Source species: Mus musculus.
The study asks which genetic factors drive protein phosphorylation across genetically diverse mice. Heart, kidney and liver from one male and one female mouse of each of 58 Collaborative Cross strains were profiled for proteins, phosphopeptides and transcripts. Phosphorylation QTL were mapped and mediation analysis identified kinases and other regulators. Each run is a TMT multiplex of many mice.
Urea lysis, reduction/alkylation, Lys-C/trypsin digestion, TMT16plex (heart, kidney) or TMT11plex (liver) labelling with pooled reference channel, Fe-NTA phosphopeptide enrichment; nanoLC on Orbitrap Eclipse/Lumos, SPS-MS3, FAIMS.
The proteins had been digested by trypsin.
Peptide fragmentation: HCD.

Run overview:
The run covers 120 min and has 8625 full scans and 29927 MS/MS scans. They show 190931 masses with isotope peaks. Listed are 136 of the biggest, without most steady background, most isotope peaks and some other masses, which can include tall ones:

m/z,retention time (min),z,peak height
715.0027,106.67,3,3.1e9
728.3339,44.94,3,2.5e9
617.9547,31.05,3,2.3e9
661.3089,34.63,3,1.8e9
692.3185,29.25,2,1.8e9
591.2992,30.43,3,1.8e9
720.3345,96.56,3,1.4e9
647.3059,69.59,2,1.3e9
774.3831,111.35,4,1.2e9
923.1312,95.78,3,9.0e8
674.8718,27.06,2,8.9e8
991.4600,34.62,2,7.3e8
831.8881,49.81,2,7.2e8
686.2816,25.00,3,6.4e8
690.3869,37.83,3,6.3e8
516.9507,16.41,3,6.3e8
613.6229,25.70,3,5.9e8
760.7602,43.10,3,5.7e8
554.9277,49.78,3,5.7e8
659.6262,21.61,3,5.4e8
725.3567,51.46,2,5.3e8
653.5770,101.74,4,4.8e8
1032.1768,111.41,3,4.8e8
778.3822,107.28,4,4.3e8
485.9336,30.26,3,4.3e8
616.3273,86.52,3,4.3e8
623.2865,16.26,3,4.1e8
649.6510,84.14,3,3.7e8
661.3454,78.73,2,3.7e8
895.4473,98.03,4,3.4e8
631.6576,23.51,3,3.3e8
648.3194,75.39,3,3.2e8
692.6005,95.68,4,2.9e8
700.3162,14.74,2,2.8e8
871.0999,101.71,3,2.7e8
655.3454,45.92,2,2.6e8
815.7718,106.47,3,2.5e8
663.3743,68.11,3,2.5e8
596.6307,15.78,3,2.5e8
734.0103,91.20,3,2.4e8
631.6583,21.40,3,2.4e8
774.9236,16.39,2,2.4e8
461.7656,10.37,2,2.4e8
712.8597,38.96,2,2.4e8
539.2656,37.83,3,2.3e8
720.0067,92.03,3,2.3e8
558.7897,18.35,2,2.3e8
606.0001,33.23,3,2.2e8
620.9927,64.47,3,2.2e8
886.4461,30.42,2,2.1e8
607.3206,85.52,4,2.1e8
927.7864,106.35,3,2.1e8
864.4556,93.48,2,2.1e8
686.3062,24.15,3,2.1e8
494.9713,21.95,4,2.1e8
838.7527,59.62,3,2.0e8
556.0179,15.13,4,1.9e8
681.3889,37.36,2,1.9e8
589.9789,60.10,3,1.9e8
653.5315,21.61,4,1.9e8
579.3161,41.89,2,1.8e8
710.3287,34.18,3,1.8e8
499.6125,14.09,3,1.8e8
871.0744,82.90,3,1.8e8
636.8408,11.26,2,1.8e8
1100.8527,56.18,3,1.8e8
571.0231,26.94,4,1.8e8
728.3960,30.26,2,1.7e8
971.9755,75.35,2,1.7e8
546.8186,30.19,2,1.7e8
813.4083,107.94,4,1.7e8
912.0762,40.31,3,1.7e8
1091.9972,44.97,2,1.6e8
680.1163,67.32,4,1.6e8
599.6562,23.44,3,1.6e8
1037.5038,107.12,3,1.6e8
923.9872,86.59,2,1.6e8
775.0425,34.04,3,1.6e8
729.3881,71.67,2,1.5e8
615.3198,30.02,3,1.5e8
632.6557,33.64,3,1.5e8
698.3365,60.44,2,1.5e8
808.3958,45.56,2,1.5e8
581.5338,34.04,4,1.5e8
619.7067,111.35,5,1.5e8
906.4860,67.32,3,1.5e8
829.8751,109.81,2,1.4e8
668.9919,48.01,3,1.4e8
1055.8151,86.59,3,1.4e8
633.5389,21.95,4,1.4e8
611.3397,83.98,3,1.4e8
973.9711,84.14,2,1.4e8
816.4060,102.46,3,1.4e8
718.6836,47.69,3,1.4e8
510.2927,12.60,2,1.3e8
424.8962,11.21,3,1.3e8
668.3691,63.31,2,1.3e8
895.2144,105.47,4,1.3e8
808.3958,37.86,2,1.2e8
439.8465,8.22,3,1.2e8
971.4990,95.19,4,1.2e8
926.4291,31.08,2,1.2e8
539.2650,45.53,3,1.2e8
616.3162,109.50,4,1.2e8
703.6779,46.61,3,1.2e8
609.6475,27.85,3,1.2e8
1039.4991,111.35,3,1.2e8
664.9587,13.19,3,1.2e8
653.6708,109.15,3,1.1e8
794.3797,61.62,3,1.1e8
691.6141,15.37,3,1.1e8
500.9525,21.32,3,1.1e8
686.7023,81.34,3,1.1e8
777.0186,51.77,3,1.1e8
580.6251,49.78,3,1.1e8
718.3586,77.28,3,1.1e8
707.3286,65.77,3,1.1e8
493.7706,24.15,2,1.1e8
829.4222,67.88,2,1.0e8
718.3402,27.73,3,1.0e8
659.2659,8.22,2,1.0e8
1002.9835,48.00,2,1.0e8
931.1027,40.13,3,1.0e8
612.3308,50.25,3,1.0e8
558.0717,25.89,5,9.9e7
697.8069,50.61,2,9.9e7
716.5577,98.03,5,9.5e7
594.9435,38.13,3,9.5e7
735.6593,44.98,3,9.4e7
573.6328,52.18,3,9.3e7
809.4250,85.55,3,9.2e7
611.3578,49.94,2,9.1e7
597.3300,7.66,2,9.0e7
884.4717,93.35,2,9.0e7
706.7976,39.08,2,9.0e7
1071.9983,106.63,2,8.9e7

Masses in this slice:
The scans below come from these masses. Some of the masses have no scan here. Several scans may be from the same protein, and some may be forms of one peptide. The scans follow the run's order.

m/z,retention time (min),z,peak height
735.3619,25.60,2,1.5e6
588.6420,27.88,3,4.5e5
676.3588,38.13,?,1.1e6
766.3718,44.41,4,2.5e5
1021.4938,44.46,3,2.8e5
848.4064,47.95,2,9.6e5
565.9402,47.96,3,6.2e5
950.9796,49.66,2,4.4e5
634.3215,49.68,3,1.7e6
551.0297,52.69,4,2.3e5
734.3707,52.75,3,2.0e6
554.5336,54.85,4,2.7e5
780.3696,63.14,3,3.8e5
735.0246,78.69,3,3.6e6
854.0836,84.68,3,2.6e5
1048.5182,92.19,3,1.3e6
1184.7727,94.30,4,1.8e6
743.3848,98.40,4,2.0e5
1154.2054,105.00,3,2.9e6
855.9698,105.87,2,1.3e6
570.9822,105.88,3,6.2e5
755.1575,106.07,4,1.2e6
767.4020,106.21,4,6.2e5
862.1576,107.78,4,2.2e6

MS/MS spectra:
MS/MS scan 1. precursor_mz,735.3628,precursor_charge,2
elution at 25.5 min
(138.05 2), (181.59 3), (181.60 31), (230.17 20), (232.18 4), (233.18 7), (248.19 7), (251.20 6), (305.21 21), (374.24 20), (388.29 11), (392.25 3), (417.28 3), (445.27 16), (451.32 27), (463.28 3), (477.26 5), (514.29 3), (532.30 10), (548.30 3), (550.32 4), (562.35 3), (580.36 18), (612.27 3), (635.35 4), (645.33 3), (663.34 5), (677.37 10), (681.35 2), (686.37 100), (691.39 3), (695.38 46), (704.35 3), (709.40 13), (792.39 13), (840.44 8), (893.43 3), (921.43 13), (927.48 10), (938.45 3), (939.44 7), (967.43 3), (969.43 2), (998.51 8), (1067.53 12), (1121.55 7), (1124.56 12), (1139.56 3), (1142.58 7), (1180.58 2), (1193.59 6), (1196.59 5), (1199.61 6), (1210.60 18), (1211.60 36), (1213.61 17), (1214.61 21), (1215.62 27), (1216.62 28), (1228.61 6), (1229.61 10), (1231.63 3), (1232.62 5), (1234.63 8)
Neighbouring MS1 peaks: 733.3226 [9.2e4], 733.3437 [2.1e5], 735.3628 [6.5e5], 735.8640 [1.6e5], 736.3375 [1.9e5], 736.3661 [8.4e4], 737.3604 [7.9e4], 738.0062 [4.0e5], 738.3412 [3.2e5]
Top candidate: [TMTpro]-S[Phospho]ASMEEK[TMTpro] (almost certain)
From: Regulator of nonsense transcripts 2 (Upf2, A2AT37)
Fragment assignments: 305.21 -> intact tag, 445.27 -> b2-H3PO4, 451.32 -> y1, 532.30 -> b3-H3PO4, 562.35 -> y2-H2O, 580.36 -> y2, 612.27 -> b3-H2O, 663.34 -> b4-H3PO4, 686.37 -> prec-H3PO4++, 691.39 -> y3-H2O, 709.40 -> y3, 792.39 -> b5-H3PO4, 840.44 -> y4, 921.43 -> b6-H3PO4, 927.48 -> y5, 998.51 -> y6

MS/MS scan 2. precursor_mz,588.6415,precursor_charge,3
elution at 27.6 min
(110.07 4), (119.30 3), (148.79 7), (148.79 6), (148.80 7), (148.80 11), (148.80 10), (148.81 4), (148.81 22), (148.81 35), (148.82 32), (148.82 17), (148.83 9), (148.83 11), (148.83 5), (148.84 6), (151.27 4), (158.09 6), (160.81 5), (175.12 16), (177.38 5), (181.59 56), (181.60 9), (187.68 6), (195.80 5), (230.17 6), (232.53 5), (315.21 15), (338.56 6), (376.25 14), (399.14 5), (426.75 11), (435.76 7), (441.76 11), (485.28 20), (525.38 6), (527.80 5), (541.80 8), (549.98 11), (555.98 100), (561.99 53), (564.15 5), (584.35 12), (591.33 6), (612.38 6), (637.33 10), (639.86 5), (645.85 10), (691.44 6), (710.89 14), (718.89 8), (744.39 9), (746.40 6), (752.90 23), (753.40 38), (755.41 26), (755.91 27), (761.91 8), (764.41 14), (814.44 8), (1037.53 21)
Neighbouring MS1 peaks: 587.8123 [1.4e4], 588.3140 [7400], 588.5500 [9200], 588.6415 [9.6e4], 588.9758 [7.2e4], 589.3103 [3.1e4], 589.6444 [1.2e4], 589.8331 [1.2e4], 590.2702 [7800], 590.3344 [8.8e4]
Top candidate: [TMTpro]-APRPGS[Phospho]TEVPAAAR (highly likely)
From: Pantothenate kinase 1 (Pank1, Q8K4K6)
Fragment assignments: 158.09 -> y1-NH3, 175.12 -> y1, 315.21 -> b3++, 376.25 -> b1, 426.75 -> b6-H3PO4++, 485.28 -> y5, 541.80 -> b8-H3PO4++, 555.98 -> prec-H3PO4+++, 584.35 -> y6, 591.33 -> b9-H3PO4++, 612.38 -> b3-NH3, 639.86 -> b10-H3PO4++, 645.85 -> y13-H3PO4++, 710.89 -> b12-H3PO4++, 814.44 -> y8, 1037.53 -> y11-H3PO4

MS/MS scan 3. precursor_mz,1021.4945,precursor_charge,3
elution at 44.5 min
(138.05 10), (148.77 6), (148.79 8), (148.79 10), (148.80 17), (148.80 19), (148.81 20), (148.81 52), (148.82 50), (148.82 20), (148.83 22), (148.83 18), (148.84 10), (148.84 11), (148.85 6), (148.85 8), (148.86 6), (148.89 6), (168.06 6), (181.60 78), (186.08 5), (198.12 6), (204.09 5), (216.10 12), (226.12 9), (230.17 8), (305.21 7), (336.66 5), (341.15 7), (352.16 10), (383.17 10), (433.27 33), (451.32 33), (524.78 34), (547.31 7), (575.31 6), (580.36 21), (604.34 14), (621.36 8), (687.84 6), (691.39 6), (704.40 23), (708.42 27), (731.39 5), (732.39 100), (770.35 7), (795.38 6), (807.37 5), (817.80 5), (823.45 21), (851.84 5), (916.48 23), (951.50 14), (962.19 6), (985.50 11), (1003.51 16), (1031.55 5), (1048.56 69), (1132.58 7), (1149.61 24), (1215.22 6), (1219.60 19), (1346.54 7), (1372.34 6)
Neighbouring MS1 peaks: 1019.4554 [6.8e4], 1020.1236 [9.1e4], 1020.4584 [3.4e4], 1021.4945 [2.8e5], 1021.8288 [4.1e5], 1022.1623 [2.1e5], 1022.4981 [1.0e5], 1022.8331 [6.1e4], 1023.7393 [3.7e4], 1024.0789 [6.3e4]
Top candidate: [TMTpro]-QGGGQPSSFS[Phospho]PGQSQVTPQDQEK[TMTpro] (highly likely) / [TMTpro]-QGGGQPSSFSPGQS[Phospho]QVTPQDQEK[TMTpro] (less likely)
From: Cleavage stimulation factor subunit 2 tau variant (Cstf2t, Q8C7E9)
Fragment assignments, assuming the first: 198.12 -> QP-CO internal, 216.10 -> QS internal, 226.12 -> QP internal, 305.21 -> intact tag, 341.15 -> PQD internal, 433.27 -> b1, 451.32 -> y1, 524.78 -> y6++, 547.31 -> b3, 575.31 -> y7++, 580.36 -> y2, 604.34 -> b4, 691.39 -> y3-NH3, 704.40 -> a5, 708.42 -> y3, 732.39 -> b5, 823.45 -> y4, 916.48 -> b7, 951.50 -> y5, 985.50 -> b8-H2O, 1003.51 -> b8, 1048.56 -> y6, 1149.61 -> y7, 1219.60 -> b10-H3PO4

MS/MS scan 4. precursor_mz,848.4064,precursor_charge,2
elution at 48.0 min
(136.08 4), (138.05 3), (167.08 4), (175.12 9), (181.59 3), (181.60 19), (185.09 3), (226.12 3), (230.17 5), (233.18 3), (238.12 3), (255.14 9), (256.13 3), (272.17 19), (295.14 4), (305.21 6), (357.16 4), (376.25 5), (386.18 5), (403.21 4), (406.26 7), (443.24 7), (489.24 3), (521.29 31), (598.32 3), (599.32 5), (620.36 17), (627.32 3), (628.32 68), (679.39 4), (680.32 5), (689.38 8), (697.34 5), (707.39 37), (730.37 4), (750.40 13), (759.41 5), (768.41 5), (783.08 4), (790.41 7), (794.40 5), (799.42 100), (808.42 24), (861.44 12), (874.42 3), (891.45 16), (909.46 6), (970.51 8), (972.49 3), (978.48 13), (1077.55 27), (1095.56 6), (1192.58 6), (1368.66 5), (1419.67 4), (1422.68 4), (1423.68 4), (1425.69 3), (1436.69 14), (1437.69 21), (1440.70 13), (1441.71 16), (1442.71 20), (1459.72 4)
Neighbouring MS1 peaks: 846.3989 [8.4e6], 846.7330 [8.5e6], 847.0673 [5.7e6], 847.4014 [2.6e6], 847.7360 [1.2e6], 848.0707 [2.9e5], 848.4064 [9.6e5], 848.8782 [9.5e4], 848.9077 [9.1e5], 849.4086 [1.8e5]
Top candidate: [TMTpro]-TDVSPPS[Phospho]PQMPR (almost certain)
From: Calmodulin-regulated spectrin-associated protein 1 (Camsap1, A2AHC3)
Fragment assignments: 167.08 -> SP-H2O internal, 175.12 -> y1, 185.09 -> SP internal, 226.12 -> PQ internal, 255.14 -> y2-NH3, 272.17 -> y2, 305.21 -> intact tag, 357.16 -> PQM internal, 386.18 -> y3-NH3, 403.21 -> y3, 406.26 -> b1, 521.29 -> b2, 620.36 -> b3, 628.32 -> y5, 679.39 -> a4, 689.38 -> b4-H2O, 697.34 -> y6-H3PO4, 707.39 -> b4, 794.40 -> y7-H3PO4, 799.42 -> prec-H3PO4++, 891.45 -> y8-H3PO4, 970.51 -> b7-H3PO4, 978.48 -> y9-H3PO4, 1077.55 -> y10-H3PO4, 1192.58 -> y11-H3PO4

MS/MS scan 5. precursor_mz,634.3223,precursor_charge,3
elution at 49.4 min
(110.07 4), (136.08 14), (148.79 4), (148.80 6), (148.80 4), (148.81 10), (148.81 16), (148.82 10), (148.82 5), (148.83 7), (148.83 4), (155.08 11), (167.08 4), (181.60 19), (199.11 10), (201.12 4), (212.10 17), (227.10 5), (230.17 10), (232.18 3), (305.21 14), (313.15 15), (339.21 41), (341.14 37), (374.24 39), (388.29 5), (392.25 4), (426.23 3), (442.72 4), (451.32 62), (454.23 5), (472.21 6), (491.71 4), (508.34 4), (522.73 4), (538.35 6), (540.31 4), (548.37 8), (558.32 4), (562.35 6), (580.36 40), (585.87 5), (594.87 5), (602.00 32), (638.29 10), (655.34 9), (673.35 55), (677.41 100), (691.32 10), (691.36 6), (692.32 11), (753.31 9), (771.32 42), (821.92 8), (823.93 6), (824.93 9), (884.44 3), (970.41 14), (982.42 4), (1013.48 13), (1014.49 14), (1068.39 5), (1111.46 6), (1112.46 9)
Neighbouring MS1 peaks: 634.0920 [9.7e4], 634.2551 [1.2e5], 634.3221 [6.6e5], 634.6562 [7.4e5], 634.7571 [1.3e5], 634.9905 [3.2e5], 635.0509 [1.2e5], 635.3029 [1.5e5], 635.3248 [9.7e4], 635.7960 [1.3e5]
Top candidate: [TMTpro]-S[Phospho]PSDPGGELPEK[TMTpro] (almost certain)
From: Calmodulin-regulated spectrin-associated protein 1 (Camsap1, A2AHC3)
Fragment assignments: 155.08 -> PG internal, 199.11 -> PE-CO internal, 212.10 -> PGG internal, 227.10 -> PE internal, 305.21 -> intact tag, 339.21 -> y3++, 341.14 -> PGGE internal, 451.32 -> y1, 454.23 -> PGGEL internal, 472.21 -> b1, 558.32 -> b3-H3PO4, 562.35 -> y2-H2O, 580.36 -> y2, 638.29 -> b3-H2O, 673.35 -> b4-H3PO4, 677.41 -> y3, 753.31 -> b4-H2O, 771.32 -> b4, 884.44 -> b7-H3PO4, 982.42 -> b7, 1013.48 -> b8-H3PO4, 1014.49 -> b8-H3PO4 13C, 1111.46 -> b8

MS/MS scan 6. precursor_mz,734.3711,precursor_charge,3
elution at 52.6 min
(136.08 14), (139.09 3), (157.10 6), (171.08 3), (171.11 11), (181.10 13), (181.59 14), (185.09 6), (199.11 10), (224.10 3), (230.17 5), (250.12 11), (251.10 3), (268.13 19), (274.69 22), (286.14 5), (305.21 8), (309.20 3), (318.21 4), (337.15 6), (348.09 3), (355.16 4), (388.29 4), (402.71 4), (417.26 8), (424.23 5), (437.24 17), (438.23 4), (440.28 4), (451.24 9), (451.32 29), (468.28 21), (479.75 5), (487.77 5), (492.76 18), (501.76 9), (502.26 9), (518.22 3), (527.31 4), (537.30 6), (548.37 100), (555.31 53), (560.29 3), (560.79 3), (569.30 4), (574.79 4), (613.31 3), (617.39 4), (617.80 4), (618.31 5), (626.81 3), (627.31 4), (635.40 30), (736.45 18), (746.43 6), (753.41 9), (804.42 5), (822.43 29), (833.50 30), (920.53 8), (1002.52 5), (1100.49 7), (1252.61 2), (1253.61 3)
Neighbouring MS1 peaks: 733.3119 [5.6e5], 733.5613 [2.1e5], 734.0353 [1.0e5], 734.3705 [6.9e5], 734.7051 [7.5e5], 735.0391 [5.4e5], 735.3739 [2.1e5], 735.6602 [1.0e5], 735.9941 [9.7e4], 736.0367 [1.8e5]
Top candidate: [TMTpro]-YSPTS[Phospho]PTYSPTSPK[TMTpro] (almost certain)
From: DNA-directed RNA polymerase II subunit RPB1 (Polr2a, P08775)
Fragment assignments: 136.08 -> immonium Y, 157.10 -> SP-CO internal, 171.11 -> PT-CO internal, 181.10 -> PT-H2O internal, 185.09 -> SP internal, 199.11 -> PT internal, 251.10 -> YS internal, 268.13 -> SPT-H2O internal, 274.69 -> y2++, 286.14 -> SPT internal, 305.21 -> intact tag, 309.20 -> y3-H2O++, 318.21 -> y3++, 417.26 -> y5++, 440.28 -> a1, 451.32 -> y1, 468.28 -> b1, 527.31 -> a2, 537.30 -> b2-H2O, 548.37 -> y2, 555.31 -> b2, 617.39 -> y3-H2O, 635.40 -> y3, 736.45 -> y4, 753.41 -> b4, 822.43 -> b5-H3PO4, 833.50 -> y5, 920.53 -> y6, 1100.49 -> b7-H2O

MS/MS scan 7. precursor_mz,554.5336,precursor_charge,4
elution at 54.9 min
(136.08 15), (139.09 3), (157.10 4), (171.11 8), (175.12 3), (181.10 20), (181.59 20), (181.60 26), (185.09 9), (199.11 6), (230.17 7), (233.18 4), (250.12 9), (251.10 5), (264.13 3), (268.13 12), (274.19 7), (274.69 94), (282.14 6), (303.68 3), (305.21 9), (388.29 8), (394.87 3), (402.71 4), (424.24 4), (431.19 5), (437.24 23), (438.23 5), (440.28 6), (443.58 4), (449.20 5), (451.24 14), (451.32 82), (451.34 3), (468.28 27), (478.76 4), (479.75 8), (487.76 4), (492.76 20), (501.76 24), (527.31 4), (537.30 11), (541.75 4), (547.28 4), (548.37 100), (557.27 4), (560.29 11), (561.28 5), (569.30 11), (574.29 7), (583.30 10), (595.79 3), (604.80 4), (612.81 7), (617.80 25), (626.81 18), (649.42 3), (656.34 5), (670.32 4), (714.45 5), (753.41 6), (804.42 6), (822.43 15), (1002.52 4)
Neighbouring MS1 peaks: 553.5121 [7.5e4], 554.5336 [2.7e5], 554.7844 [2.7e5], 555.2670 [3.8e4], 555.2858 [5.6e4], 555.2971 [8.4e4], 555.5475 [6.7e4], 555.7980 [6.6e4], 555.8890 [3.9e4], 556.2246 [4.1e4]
Top candidate: [TMTpro]-YSPTS[Phospho]PTYSPTTPK[TMTpro] (about even) / [TMTpro]-YSPTSPTYS[Phospho]PTTPK[TMTpro] (less likely)
From: DNA-directed RNA polymerase II subunit RPB1 (Polr2a, P08775), if the peptide is right
Fragment assignments, assuming the first: 136.08 -> immonium Y, 157.10 -> SP-CO internal, 171.11 -> PT-CO internal, 181.10 -> PT-H2O internal, 185.09 -> SP internal, 199.11 -> PT internal, 251.10 -> YS internal, 274.69 -> y2++, 305.21 -> intact tag, 440.28 -> a1, 449.20 -> PTYS internal, 451.32 -> y1, 468.28 -> b1, 527.31 -> a2, 537.30 -> b2-H2O, 548.37 -> y2, 649.42 -> y3, 753.41 -> b4, 822.43 -> b5-H3PO4

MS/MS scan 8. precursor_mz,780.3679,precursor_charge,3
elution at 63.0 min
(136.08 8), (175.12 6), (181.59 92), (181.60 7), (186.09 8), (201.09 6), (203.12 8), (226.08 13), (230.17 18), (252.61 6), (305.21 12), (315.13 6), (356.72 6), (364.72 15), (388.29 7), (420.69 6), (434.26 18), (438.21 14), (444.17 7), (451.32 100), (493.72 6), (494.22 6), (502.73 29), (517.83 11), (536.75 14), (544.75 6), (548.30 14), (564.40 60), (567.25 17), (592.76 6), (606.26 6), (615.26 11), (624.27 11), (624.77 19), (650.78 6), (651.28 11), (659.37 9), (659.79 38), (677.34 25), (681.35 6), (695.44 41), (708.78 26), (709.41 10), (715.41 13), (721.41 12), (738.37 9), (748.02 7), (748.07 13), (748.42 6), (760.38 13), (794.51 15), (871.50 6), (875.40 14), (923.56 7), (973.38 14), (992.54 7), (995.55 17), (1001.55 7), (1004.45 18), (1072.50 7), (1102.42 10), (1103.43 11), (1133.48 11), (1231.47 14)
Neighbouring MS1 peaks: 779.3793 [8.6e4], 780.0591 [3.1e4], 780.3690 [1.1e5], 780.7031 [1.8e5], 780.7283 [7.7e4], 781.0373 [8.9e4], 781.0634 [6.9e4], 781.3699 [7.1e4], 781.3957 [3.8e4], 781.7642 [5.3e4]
Top candidate: [TMTpro]-ENET[Phospho]DEENAEVMIK[TMTpro] (almost certain)
From: Regulator of nonsense transcripts 2 (Upf2, A2AT37)
Fragment assignments: 305.21 -> intact tag, 315.13 -> ENA internal, 434.26 -> b1, 444.17 -> EENA internal, 451.32 -> y1, 548.30 -> b2, 564.40 -> y2, 677.34 -> b3, 695.44 -> y3, 760.38 -> b4-H3PO4, 794.51 -> y4, 875.40 -> b5-H3PO4, 923.56 -> y5, 973.38 -> b5, 1004.45 -> b6-H3PO4, 1102.42 -> b6, 1103.43 -> b6 13C, 1133.48 -> b7-H3PO4, 1231.47 -> b7

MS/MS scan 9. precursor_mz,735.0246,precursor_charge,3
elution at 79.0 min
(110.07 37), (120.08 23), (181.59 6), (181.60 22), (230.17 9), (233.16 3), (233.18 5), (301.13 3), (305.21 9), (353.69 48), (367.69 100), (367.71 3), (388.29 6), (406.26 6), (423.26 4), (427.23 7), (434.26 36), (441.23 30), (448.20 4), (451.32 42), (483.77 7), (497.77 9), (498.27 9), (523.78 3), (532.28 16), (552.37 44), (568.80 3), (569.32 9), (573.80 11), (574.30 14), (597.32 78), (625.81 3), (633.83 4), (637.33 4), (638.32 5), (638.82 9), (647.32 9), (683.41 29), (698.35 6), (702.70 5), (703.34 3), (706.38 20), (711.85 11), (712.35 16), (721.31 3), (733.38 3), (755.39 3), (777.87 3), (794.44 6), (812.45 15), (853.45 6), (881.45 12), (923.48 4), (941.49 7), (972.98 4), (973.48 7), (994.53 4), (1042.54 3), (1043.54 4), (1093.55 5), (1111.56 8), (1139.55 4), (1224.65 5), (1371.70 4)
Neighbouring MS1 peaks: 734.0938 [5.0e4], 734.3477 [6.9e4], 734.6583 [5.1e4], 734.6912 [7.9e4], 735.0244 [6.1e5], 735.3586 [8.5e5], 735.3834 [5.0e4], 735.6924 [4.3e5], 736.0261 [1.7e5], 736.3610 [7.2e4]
Top candidate: [TMTpro]-EYHFIS[Phospho]TEEMTK[TMTpro] (almost certain)
From: 55 kDa erythrocyte membrane protein (Mpp1, P70290)
Fragment assignments: 110.07 -> immonium H, 120.08 -> immonium F, 301.13 -> YH internal, 305.21 -> intact tag, 367.69 -> b3++, 406.26 -> a1, 434.26 -> b1, 441.23 -> b4++, 448.20 -> YHF internal, 451.32 -> y1, 497.77 -> b5++, 498.27 -> b5++ 13C, 532.28 -> b6-H3PO4++, 552.37 -> y2, 569.32 -> a2, 597.32 -> b2, 647.32 -> b8-H3PO4++, 683.41 -> y3, 706.38 -> a3, 711.85 -> b9-H3PO4++, 712.35 -> b9-H3PO4++ 13C, 794.44 -> y4-H2O, 812.45 -> y4, 853.45 -> a4, 881.45 -> b4, 923.48 -> y5-H2O, 941.49 -> y5, 994.53 -> b5, 1042.54 -> y6, 1043.54 -> y6 13C, 1111.56 -> y7-H3PO4, 1224.65 -> y8-H3PO4, 1371.70 -> y9-H3PO4

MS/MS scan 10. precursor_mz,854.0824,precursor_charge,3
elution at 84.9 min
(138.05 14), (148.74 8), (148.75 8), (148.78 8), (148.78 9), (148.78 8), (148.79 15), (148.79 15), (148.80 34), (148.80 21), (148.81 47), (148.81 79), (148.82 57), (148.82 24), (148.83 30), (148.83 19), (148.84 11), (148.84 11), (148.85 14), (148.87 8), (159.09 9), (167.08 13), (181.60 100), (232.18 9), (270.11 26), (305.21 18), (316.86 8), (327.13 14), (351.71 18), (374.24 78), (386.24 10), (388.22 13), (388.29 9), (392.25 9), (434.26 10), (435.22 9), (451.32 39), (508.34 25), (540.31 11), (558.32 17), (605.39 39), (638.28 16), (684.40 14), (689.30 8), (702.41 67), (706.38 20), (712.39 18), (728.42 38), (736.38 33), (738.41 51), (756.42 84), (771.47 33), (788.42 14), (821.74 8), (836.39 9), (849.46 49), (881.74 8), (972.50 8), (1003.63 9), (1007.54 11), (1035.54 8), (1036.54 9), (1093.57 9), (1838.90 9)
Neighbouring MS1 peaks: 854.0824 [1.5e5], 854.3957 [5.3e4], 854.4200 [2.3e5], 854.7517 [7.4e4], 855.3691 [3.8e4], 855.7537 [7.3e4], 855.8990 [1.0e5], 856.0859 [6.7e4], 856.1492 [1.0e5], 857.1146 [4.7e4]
Top candidate: [TMTpro]-ESSQLWGC[Carbamidomethyl]GPGDLPS[Phospho]PGK[TMTpro] (highly likely)
From: Krueppel-like factor 6 (Klf6, O08584)
Fragment assignments: 159.09 -> immonium W, 305.21 -> intact tag, 386.24 -> y5-H3PO4++, 434.26 -> b1, 435.22 -> y5++, 451.32 -> y1, 508.34 -> y2, 605.39 -> y3, 736.38 -> b4, 771.47 -> y5-H3PO4, 849.46 -> b5, 1007.54 -> a6, 1035.54 -> b6, 1036.54 -> b6 13C

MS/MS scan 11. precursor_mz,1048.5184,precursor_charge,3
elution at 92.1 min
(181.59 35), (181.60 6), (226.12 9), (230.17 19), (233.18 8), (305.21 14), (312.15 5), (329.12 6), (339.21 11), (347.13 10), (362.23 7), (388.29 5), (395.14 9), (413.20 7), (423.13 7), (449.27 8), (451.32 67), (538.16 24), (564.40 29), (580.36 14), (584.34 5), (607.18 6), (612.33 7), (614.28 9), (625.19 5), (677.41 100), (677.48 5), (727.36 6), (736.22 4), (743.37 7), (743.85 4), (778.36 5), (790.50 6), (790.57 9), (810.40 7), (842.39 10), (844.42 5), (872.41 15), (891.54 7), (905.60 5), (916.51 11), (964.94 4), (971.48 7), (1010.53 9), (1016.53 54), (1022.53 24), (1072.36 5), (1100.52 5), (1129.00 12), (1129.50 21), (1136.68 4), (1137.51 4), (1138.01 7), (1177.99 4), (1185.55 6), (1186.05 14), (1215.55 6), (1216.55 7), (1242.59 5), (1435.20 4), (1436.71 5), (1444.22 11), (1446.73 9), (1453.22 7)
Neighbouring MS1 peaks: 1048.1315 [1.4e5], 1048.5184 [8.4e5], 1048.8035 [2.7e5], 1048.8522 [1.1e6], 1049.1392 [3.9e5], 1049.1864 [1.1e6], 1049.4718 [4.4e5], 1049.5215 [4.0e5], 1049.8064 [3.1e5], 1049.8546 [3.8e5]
Top candidate: [TMTpro]-GSYMEVEDNRSQVET[Phospho]EDLILK[TMTpro] (more likely than not) / [TMTpro]-GSYMEVEDNRS[Phospho]QVETEDLILK[TMTpro] (less likely)
From: Aquaporin-4 (Aqp4, A0A5F8MQ17)
Fragment assignments, assuming the first: 305.21 -> intact tag, 362.23 -> b1, 449.27 -> b2, 451.32 -> y1, 564.40 -> y2, 584.34 -> a3, 612.33 -> b3, 677.48 -> y3, 743.37 -> b4, 790.57 -> y4, 844.42 -> a5, 872.41 -> b5, 905.60 -> y5, 964.94 -> b14++, 971.48 -> b6, 1100.52 -> b7, 1215.55 -> b8, 1216.55 -> b8 13C

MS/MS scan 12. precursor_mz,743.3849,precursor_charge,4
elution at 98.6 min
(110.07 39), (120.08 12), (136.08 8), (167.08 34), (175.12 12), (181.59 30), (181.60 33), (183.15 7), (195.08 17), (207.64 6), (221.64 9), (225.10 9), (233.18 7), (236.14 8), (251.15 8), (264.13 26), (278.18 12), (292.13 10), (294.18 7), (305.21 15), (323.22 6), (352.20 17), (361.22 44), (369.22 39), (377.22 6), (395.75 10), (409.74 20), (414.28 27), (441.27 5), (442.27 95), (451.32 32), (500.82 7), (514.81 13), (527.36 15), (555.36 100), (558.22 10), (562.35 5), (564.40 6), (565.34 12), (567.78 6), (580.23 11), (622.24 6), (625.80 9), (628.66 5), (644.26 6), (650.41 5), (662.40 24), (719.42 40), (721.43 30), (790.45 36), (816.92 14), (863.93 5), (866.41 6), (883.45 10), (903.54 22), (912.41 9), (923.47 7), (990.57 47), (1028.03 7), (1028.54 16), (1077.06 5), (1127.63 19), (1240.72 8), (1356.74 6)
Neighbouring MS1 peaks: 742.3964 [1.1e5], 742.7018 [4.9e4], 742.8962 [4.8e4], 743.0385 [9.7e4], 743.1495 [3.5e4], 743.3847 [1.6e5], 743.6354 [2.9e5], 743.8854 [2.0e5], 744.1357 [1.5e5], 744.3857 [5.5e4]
Top candidate: [TMTpro]-HLPS[Phospho]PPLTQEMDLHSIAGPPVPPR (almost certain)
From: Son of sevenless homolog 1 (Sos1, Q62245)
Fragment assignments: 110.07 -> immonium H, 175.12 -> y1, 221.64 -> b1++, 225.10 -> HS internal, 251.15 -> LH internal, 278.18 -> b2++, 294.18 -> PPV internal, 305.21 -> intact tag, 352.20 -> y3-NH3, 361.22 -> b4-H3PO4++, 369.22 -> y3, 409.74 -> b5-H3PO4++, 414.28 -> a1, 442.27 -> b1, 514.81 -> b7-H3PO4++, 527.36 -> a2, 555.36 -> b2, 565.34 -> y5, 662.40 -> y6, 719.42 -> y7, 721.43 -> b4-H3PO4, 790.45 -> y8, 816.92 -> b12-H3PO4++, 863.93 -> y16-NH3++, 903.54 -> y9, 990.57 -> y10, 1028.03 -> y19++, 1028.54 -> y19++ 13C, 1127.63 -> y11, 1240.72 -> y12

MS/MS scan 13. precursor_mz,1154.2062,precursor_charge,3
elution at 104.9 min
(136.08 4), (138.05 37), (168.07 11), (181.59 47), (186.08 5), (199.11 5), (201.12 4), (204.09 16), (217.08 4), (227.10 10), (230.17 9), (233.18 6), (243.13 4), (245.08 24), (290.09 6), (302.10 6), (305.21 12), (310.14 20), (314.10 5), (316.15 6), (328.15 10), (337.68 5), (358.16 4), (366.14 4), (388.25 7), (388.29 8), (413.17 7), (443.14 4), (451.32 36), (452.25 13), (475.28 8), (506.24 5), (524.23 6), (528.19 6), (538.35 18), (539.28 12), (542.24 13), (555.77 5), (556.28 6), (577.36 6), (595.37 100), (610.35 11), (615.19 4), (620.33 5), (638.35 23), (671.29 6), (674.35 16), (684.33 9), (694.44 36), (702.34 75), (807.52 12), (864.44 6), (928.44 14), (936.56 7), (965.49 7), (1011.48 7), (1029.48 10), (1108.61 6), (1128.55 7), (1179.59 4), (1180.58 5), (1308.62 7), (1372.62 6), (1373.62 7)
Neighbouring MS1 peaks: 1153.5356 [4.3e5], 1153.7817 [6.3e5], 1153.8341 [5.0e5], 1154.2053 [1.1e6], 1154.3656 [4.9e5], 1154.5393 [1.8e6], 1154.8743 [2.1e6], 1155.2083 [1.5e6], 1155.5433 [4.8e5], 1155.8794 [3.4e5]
Top candidate: [TMTpro]-M[Oxidation]SYPETVDEILDVS[Phospho]EDEGDELVGSK[TMTpro] (almost certain)
From: Ankyrin-1 (Ank1, Q02357)
Fragment assignments: 136.08 -> immonium Y, 199.11 -> PE-CO internal, 201.12 -> TV internal, 217.08 -> DE-CO internal, 227.10 -> PE internal, 243.13 -> EI internal, 245.08 -> DE internal, 302.10 -> DEG internal, 305.21 -> intact tag, 310.14 -> PET-H2O internal, 316.15 -> TVD internal, 328.15 -> PET internal, 358.16 -> DEI internal, 451.32 -> y1, 452.25 -> b1, 475.28 -> b2-CH4SO, 538.35 -> y2, 539.28 -> b2, 542.24 -> PETVD internal, 577.36 -> y3-H2O, 595.37 -> y3, 638.35 -> b3-CH4SO, 671.29 -> PETVDE internal, 674.35 -> a3, 684.33 -> b3-H2O, 694.44 -> y4, 702.34 -> b3, 807.52 -> y5, 864.44 -> b5-CH4SO, 928.44 -> b5, 936.56 -> y6, 965.49 -> b6-CH4SO, 1011.48 -> b6-H2O, 1029.48 -> b6, 1108.61 -> y8, 1128.55 -> b7, 1179.59 -> b8-CH4SO, 1180.58 -> b8-CH4SO 13C, 1308.62 -> b9-CH4SO, 1372.62 -> b9, 1373.62 -> b9 13C

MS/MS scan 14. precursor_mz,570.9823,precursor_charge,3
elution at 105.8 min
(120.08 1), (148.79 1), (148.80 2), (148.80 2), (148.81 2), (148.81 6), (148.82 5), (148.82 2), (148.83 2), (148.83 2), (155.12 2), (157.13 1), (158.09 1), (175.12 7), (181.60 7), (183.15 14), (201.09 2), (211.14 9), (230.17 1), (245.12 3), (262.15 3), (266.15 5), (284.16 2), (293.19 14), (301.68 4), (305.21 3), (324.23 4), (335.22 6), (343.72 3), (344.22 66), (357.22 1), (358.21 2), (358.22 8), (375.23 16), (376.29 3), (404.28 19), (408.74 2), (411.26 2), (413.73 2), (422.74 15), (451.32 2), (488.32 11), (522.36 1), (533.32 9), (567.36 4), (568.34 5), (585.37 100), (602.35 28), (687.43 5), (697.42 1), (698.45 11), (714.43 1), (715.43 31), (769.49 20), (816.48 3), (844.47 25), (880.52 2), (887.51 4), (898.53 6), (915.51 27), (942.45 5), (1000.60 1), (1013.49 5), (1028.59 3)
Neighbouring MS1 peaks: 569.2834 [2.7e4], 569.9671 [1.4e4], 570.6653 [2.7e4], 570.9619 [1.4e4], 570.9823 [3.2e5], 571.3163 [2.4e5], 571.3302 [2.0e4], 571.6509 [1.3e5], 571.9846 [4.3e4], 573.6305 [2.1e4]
Top candidate: [TMTpro]-VES[Phospho]LEALPILSR (almost certain)
From: Calmodulin-regulated spectrin-associated protein 1 (Camsap1, A2AHC3)
Fragment assignments: 158.09 -> y1-NH3, 175.12 -> y1, 183.15 -> LP-CO internal, 201.09 -> EA internal, 211.14 -> LP internal, 245.12 -> y2-NH3, 262.15 -> y2, 293.19 -> y5++, 305.21 -> intact tag, 324.23 -> LPI internal, 357.22 -> y3-H2O, 358.21 -> y3-NH3, 375.23 -> y3, 376.29 -> a1, 404.28 -> b1, 411.26 -> PILS internal, 488.32 -> y4, 533.32 -> b2, 567.36 -> y5-H2O, 568.34 -> y5-NH3, 585.37 -> y5, 602.35 -> b3-H3PO4, 698.45 -> y6, 715.43 -> b4-H3PO4, 769.49 -> y7, 844.47 -> b5-H3PO4, 880.52 -> y8-H2O, 898.53 -> y8, 915.51 -> b6-H3PO4, 942.45 -> b5, 1013.49 -> b6, 1028.59 -> b7-H3PO4

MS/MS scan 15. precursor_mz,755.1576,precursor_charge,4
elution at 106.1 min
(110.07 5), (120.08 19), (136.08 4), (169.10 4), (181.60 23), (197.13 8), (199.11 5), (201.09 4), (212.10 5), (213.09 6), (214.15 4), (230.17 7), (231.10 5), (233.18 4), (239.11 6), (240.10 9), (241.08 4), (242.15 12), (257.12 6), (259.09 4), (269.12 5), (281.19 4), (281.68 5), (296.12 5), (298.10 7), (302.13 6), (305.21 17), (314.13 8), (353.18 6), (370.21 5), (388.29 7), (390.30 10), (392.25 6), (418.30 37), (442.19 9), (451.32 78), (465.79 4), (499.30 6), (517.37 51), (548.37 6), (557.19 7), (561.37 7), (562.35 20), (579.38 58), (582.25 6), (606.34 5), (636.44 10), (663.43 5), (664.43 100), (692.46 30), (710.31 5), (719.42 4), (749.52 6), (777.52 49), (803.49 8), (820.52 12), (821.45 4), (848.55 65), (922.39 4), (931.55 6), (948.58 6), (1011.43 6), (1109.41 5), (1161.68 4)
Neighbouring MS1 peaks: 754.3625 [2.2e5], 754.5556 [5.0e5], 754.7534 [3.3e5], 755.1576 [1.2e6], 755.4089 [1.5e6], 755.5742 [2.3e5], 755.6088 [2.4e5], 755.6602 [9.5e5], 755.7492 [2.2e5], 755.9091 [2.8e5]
Top candidate: [TMTpro]-IVFIAPTDQGT[Phospho]QTEALQQLQK[TMTpro] (about even) / [TMTpro]-IVFIAPTDQGTQT[Phospho]EALQQLQK[TMTpro] (about even) / [TMTpro]-IVFIAPT[Phospho]DQGTQTEALQQLQK[TMTpro] (less likely)
From: 55 kDa erythrocyte membrane protein (Mpp1, P70290)
Fragment assignments, assuming the first: 120.08 -> immonium F, 169.10 -> AP internal, 199.11 -> PT internal, 201.09 -> EA internal, 213.09 -> TE-H2O internal, 214.15 -> LQ-CO internal, 231.10 -> TE internal, 242.15 -> LQ internal, 257.12 -> QQ internal, 281.68 -> y2-NH3++, 296.12 -> PTD-H2O internal, 302.13 -> TEA internal, 305.21 -> intact tag, 314.13 -> PTD internal, 370.21 -> LQQ internal, 390.30 -> a1, 418.30 -> b1, 442.19 -> PTDQ internal, 451.32 -> y1, 517.37 -> b2, 561.37 -> y2-H2O, 562.35 -> y2-NH3, 579.38 -> y2, 636.44 -> a3, 664.43 -> b3, 692.46 -> y3, 749.52 -> a4, 777.52 -> b4, 803.49 -> y4-NH3, 820.52 -> y4, 848.55 -> b5, 931.55 -> y5-NH3, 948.58 -> y5, 1161.68 -> b8

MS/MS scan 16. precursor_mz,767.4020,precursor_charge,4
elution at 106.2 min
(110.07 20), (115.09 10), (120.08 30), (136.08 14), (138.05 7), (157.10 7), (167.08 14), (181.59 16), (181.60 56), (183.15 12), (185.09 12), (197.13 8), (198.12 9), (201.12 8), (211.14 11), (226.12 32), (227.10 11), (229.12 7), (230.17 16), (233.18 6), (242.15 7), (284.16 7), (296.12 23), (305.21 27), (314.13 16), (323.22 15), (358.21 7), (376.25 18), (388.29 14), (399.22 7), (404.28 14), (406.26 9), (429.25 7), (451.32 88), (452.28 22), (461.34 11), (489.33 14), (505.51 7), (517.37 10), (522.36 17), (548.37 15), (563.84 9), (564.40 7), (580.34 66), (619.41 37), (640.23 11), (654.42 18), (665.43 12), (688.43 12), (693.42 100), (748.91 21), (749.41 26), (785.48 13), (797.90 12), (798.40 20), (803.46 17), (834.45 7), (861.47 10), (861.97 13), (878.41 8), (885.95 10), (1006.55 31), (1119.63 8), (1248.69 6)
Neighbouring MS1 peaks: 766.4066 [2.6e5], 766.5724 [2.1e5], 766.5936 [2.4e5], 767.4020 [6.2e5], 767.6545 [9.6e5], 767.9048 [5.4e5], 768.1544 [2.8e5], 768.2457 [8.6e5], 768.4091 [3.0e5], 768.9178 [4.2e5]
Top candidate: [TMTpro]-FQLPSELQPQPLFAQHDS[Phospho]PAK[TMTpro] (almost certain)
From: Pantothenate kinase 1 (Pank1, Q8K4K6)
Fragment assignments: 110.07 -> immonium H, 120.08 -> immonium F, 157.10 -> PS-CO internal, 167.08 -> PS-H2O internal, 183.15 -> LP-CO internal, 185.09 -> PS internal, 198.12 -> QP-CO internal, 211.14 -> LP internal, 226.12 -> QP internal, 242.15 -> QL internal, 296.12 -> PSE-H2O internal, 305.21 -> intact tag, 314.13 -> PSE internal, 358.21 -> PLF internal, 429.25 -> PLFA internal, 451.32 -> y1, 452.28 -> b1, 522.36 -> y2, 580.34 -> b2, 619.41 -> y3, 665.43 -> a3, 688.43 -> y4-H3PO4, 693.42 -> b3, 748.91 -> y11-H3PO4++, 749.41 -> y11-H3PO4++ 13C, 797.90 -> y11++, 798.40 -> y11++ 13C, 803.46 -> y5-H3PO4, 861.47 -> y13-H3PO4++, 861.97 -> y13-H3PO4++ 13C, 1006.55 -> b6, 1119.63 -> b7

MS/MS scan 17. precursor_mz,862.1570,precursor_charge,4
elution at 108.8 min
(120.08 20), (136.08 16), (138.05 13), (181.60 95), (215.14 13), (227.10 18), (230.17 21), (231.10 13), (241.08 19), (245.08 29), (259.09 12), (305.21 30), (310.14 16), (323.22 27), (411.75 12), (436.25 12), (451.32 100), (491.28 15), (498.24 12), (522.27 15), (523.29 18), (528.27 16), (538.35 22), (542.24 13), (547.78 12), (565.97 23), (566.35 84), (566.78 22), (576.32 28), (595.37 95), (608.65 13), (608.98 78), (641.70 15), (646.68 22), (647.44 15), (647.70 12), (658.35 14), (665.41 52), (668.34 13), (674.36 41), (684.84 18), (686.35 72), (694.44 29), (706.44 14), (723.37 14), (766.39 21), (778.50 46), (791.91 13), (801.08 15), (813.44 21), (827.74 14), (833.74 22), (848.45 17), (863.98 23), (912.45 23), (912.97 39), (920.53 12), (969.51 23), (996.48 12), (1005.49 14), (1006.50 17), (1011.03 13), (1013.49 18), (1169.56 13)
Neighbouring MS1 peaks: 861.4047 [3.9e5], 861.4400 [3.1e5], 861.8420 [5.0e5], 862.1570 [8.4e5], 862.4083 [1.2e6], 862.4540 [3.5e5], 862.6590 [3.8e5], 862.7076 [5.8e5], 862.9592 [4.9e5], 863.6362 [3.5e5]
Top candidate: [TMTpro]-MSYPET[Phospho]VDEILDVSEDEGDELVGSK[TMTpro] with an M+1 precursor (more likely than not) / [TMTpro]-MSYPETVDEILDVS[Phospho]EDEGDELVGSK[TMTpro] with an M+1 precursor (less likely)
From: Ankyrin-1 (Ank1, Q02357)
Fragment assignments, assuming the first: 136.08 -> immonium Y, 305.21 -> intact tag, 436.25 -> b1, 451.32 -> y1, 523.29 -> b2, 538.35 -> y2, 595.37 -> y3, 658.35 -> a3, 668.34 -> b3-H2O, 686.35 -> b3, 694.44 -> y4, 912.45 -> b5

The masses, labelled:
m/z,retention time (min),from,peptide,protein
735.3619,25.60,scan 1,[TMTpro]-S[Phospho]ASMEEK[TMTpro],Upf2
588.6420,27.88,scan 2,[TMTpro]-APRPGS[Phospho]TEVPAAAR,Pank1
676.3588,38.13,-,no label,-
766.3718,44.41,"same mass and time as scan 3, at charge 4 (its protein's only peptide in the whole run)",[TMTpro]-QGGGQPSSFS[Phospho]PGQSQVTPQDQEK[TMTpro] (site uncertain),Cstf2t (rests on one peptide)
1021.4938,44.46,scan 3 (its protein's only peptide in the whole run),[TMTpro]-QGGGQPSSFS[Phospho]PGQSQVTPQDQEK[TMTpro] (site uncertain),Cstf2t (rests on one peptide)
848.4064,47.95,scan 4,[TMTpro]-TDVSPPS[Phospho]PQMPR,Camsap1
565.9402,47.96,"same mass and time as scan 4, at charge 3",[TMTpro]-TDVSPPS[Phospho]PQMPR,Camsap1
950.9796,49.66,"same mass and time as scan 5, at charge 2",[TMTpro]-S[Phospho]PSDPGGELPEK[TMTpro],Camsap1
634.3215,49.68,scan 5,[TMTpro]-S[Phospho]PSDPGGELPEK[TMTpro],Camsap1
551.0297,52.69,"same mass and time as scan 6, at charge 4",[TMTpro]-YSPTS[Phospho]PTYSPTSPK[TMTpro],Polr2a
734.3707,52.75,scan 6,[TMTpro]-YSPTS[Phospho]PTYSPTSPK[TMTpro],Polr2a
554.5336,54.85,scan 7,[TMTpro]-YSPTS[Phospho]PTYSPTTPK[TMTpro] (uncertain),"Polr2a, if the peptide is right"
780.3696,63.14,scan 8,[TMTpro]-ENET[Phospho]DEENAEVMIK[TMTpro],Upf2
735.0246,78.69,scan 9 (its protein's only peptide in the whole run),[TMTpro]-EYHFIS[Phospho]TEEMTK[TMTpro],Mpp1 (rests on one peptide)
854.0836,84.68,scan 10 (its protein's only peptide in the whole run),[TMTpro]-ESSQLWGC[Carbamidomethyl]GPGDLPS[Phospho]PGK[TMTpro],Klf6 (rests on one peptide)
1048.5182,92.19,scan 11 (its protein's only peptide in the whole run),[TMTpro]-GSYMEVEDNRSQVET[Phospho]EDLILK[TMTpro] (site uncertain),Aqp4 (rests on one peptide)
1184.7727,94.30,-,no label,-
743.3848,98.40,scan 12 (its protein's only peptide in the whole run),[TMTpro]-HLPS[Phospho]PPLTQEMDLHSIAGPPVPPR,Sos1 (rests on one peptide)
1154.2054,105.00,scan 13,[TMTpro]-M[Oxidation]SYPETVDEILDVS[Phospho]EDEGDELVGSK[TMTpro],Ank1
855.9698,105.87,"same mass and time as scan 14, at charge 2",[TMTpro]-VES[Phospho]LEALPILSR,Camsap1
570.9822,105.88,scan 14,[TMTpro]-VES[Phospho]LEALPILSR,Camsap1
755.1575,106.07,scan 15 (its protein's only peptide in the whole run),[TMTpro]-IVFIAPTDQGT[Phospho]QTEALQQLQK[TMTpro] (site uncertain),Mpp1 (rests on one peptide)
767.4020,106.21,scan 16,[TMTpro]-FQLPSELQPQPLFAQHDS[Phospho]PAK[TMTpro],Pank1
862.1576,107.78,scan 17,[TMTpro]-MSYPET[Phospho]VDEILDVSEDEGDELVGSK[TMTpro] with an M+1 precursor (site uncertain),Ank1

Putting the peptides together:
- Scans 1 and 8: 2 peptides of Regulator of nonsense transcripts 2 (Upf2, A2AT37). These scans cover residues 8-14 and 1082-1095 of its 1269 residues.
- Scans 2 and 16: 2 peptides of Pantothenate kinase 1 (Pank1, Q8K4K6). These scans cover residues 6-19 and 148-168 of its 548 residues.
- Scans 4, 5 and 14: 3 peptides of Calmodulin-regulated spectrin-associated protein 1 (Camsap1, A2AHC3). These scans cover residues 547-558, 1133-1144 and 1405-1416 of its 1581 residues.
- Scans 9 and 15: 2 peptides of 55 kDa erythrocyte membrane protein (Mpp1, P70290). These scans cover residues 330-341 and 397-417 of its 466 residues.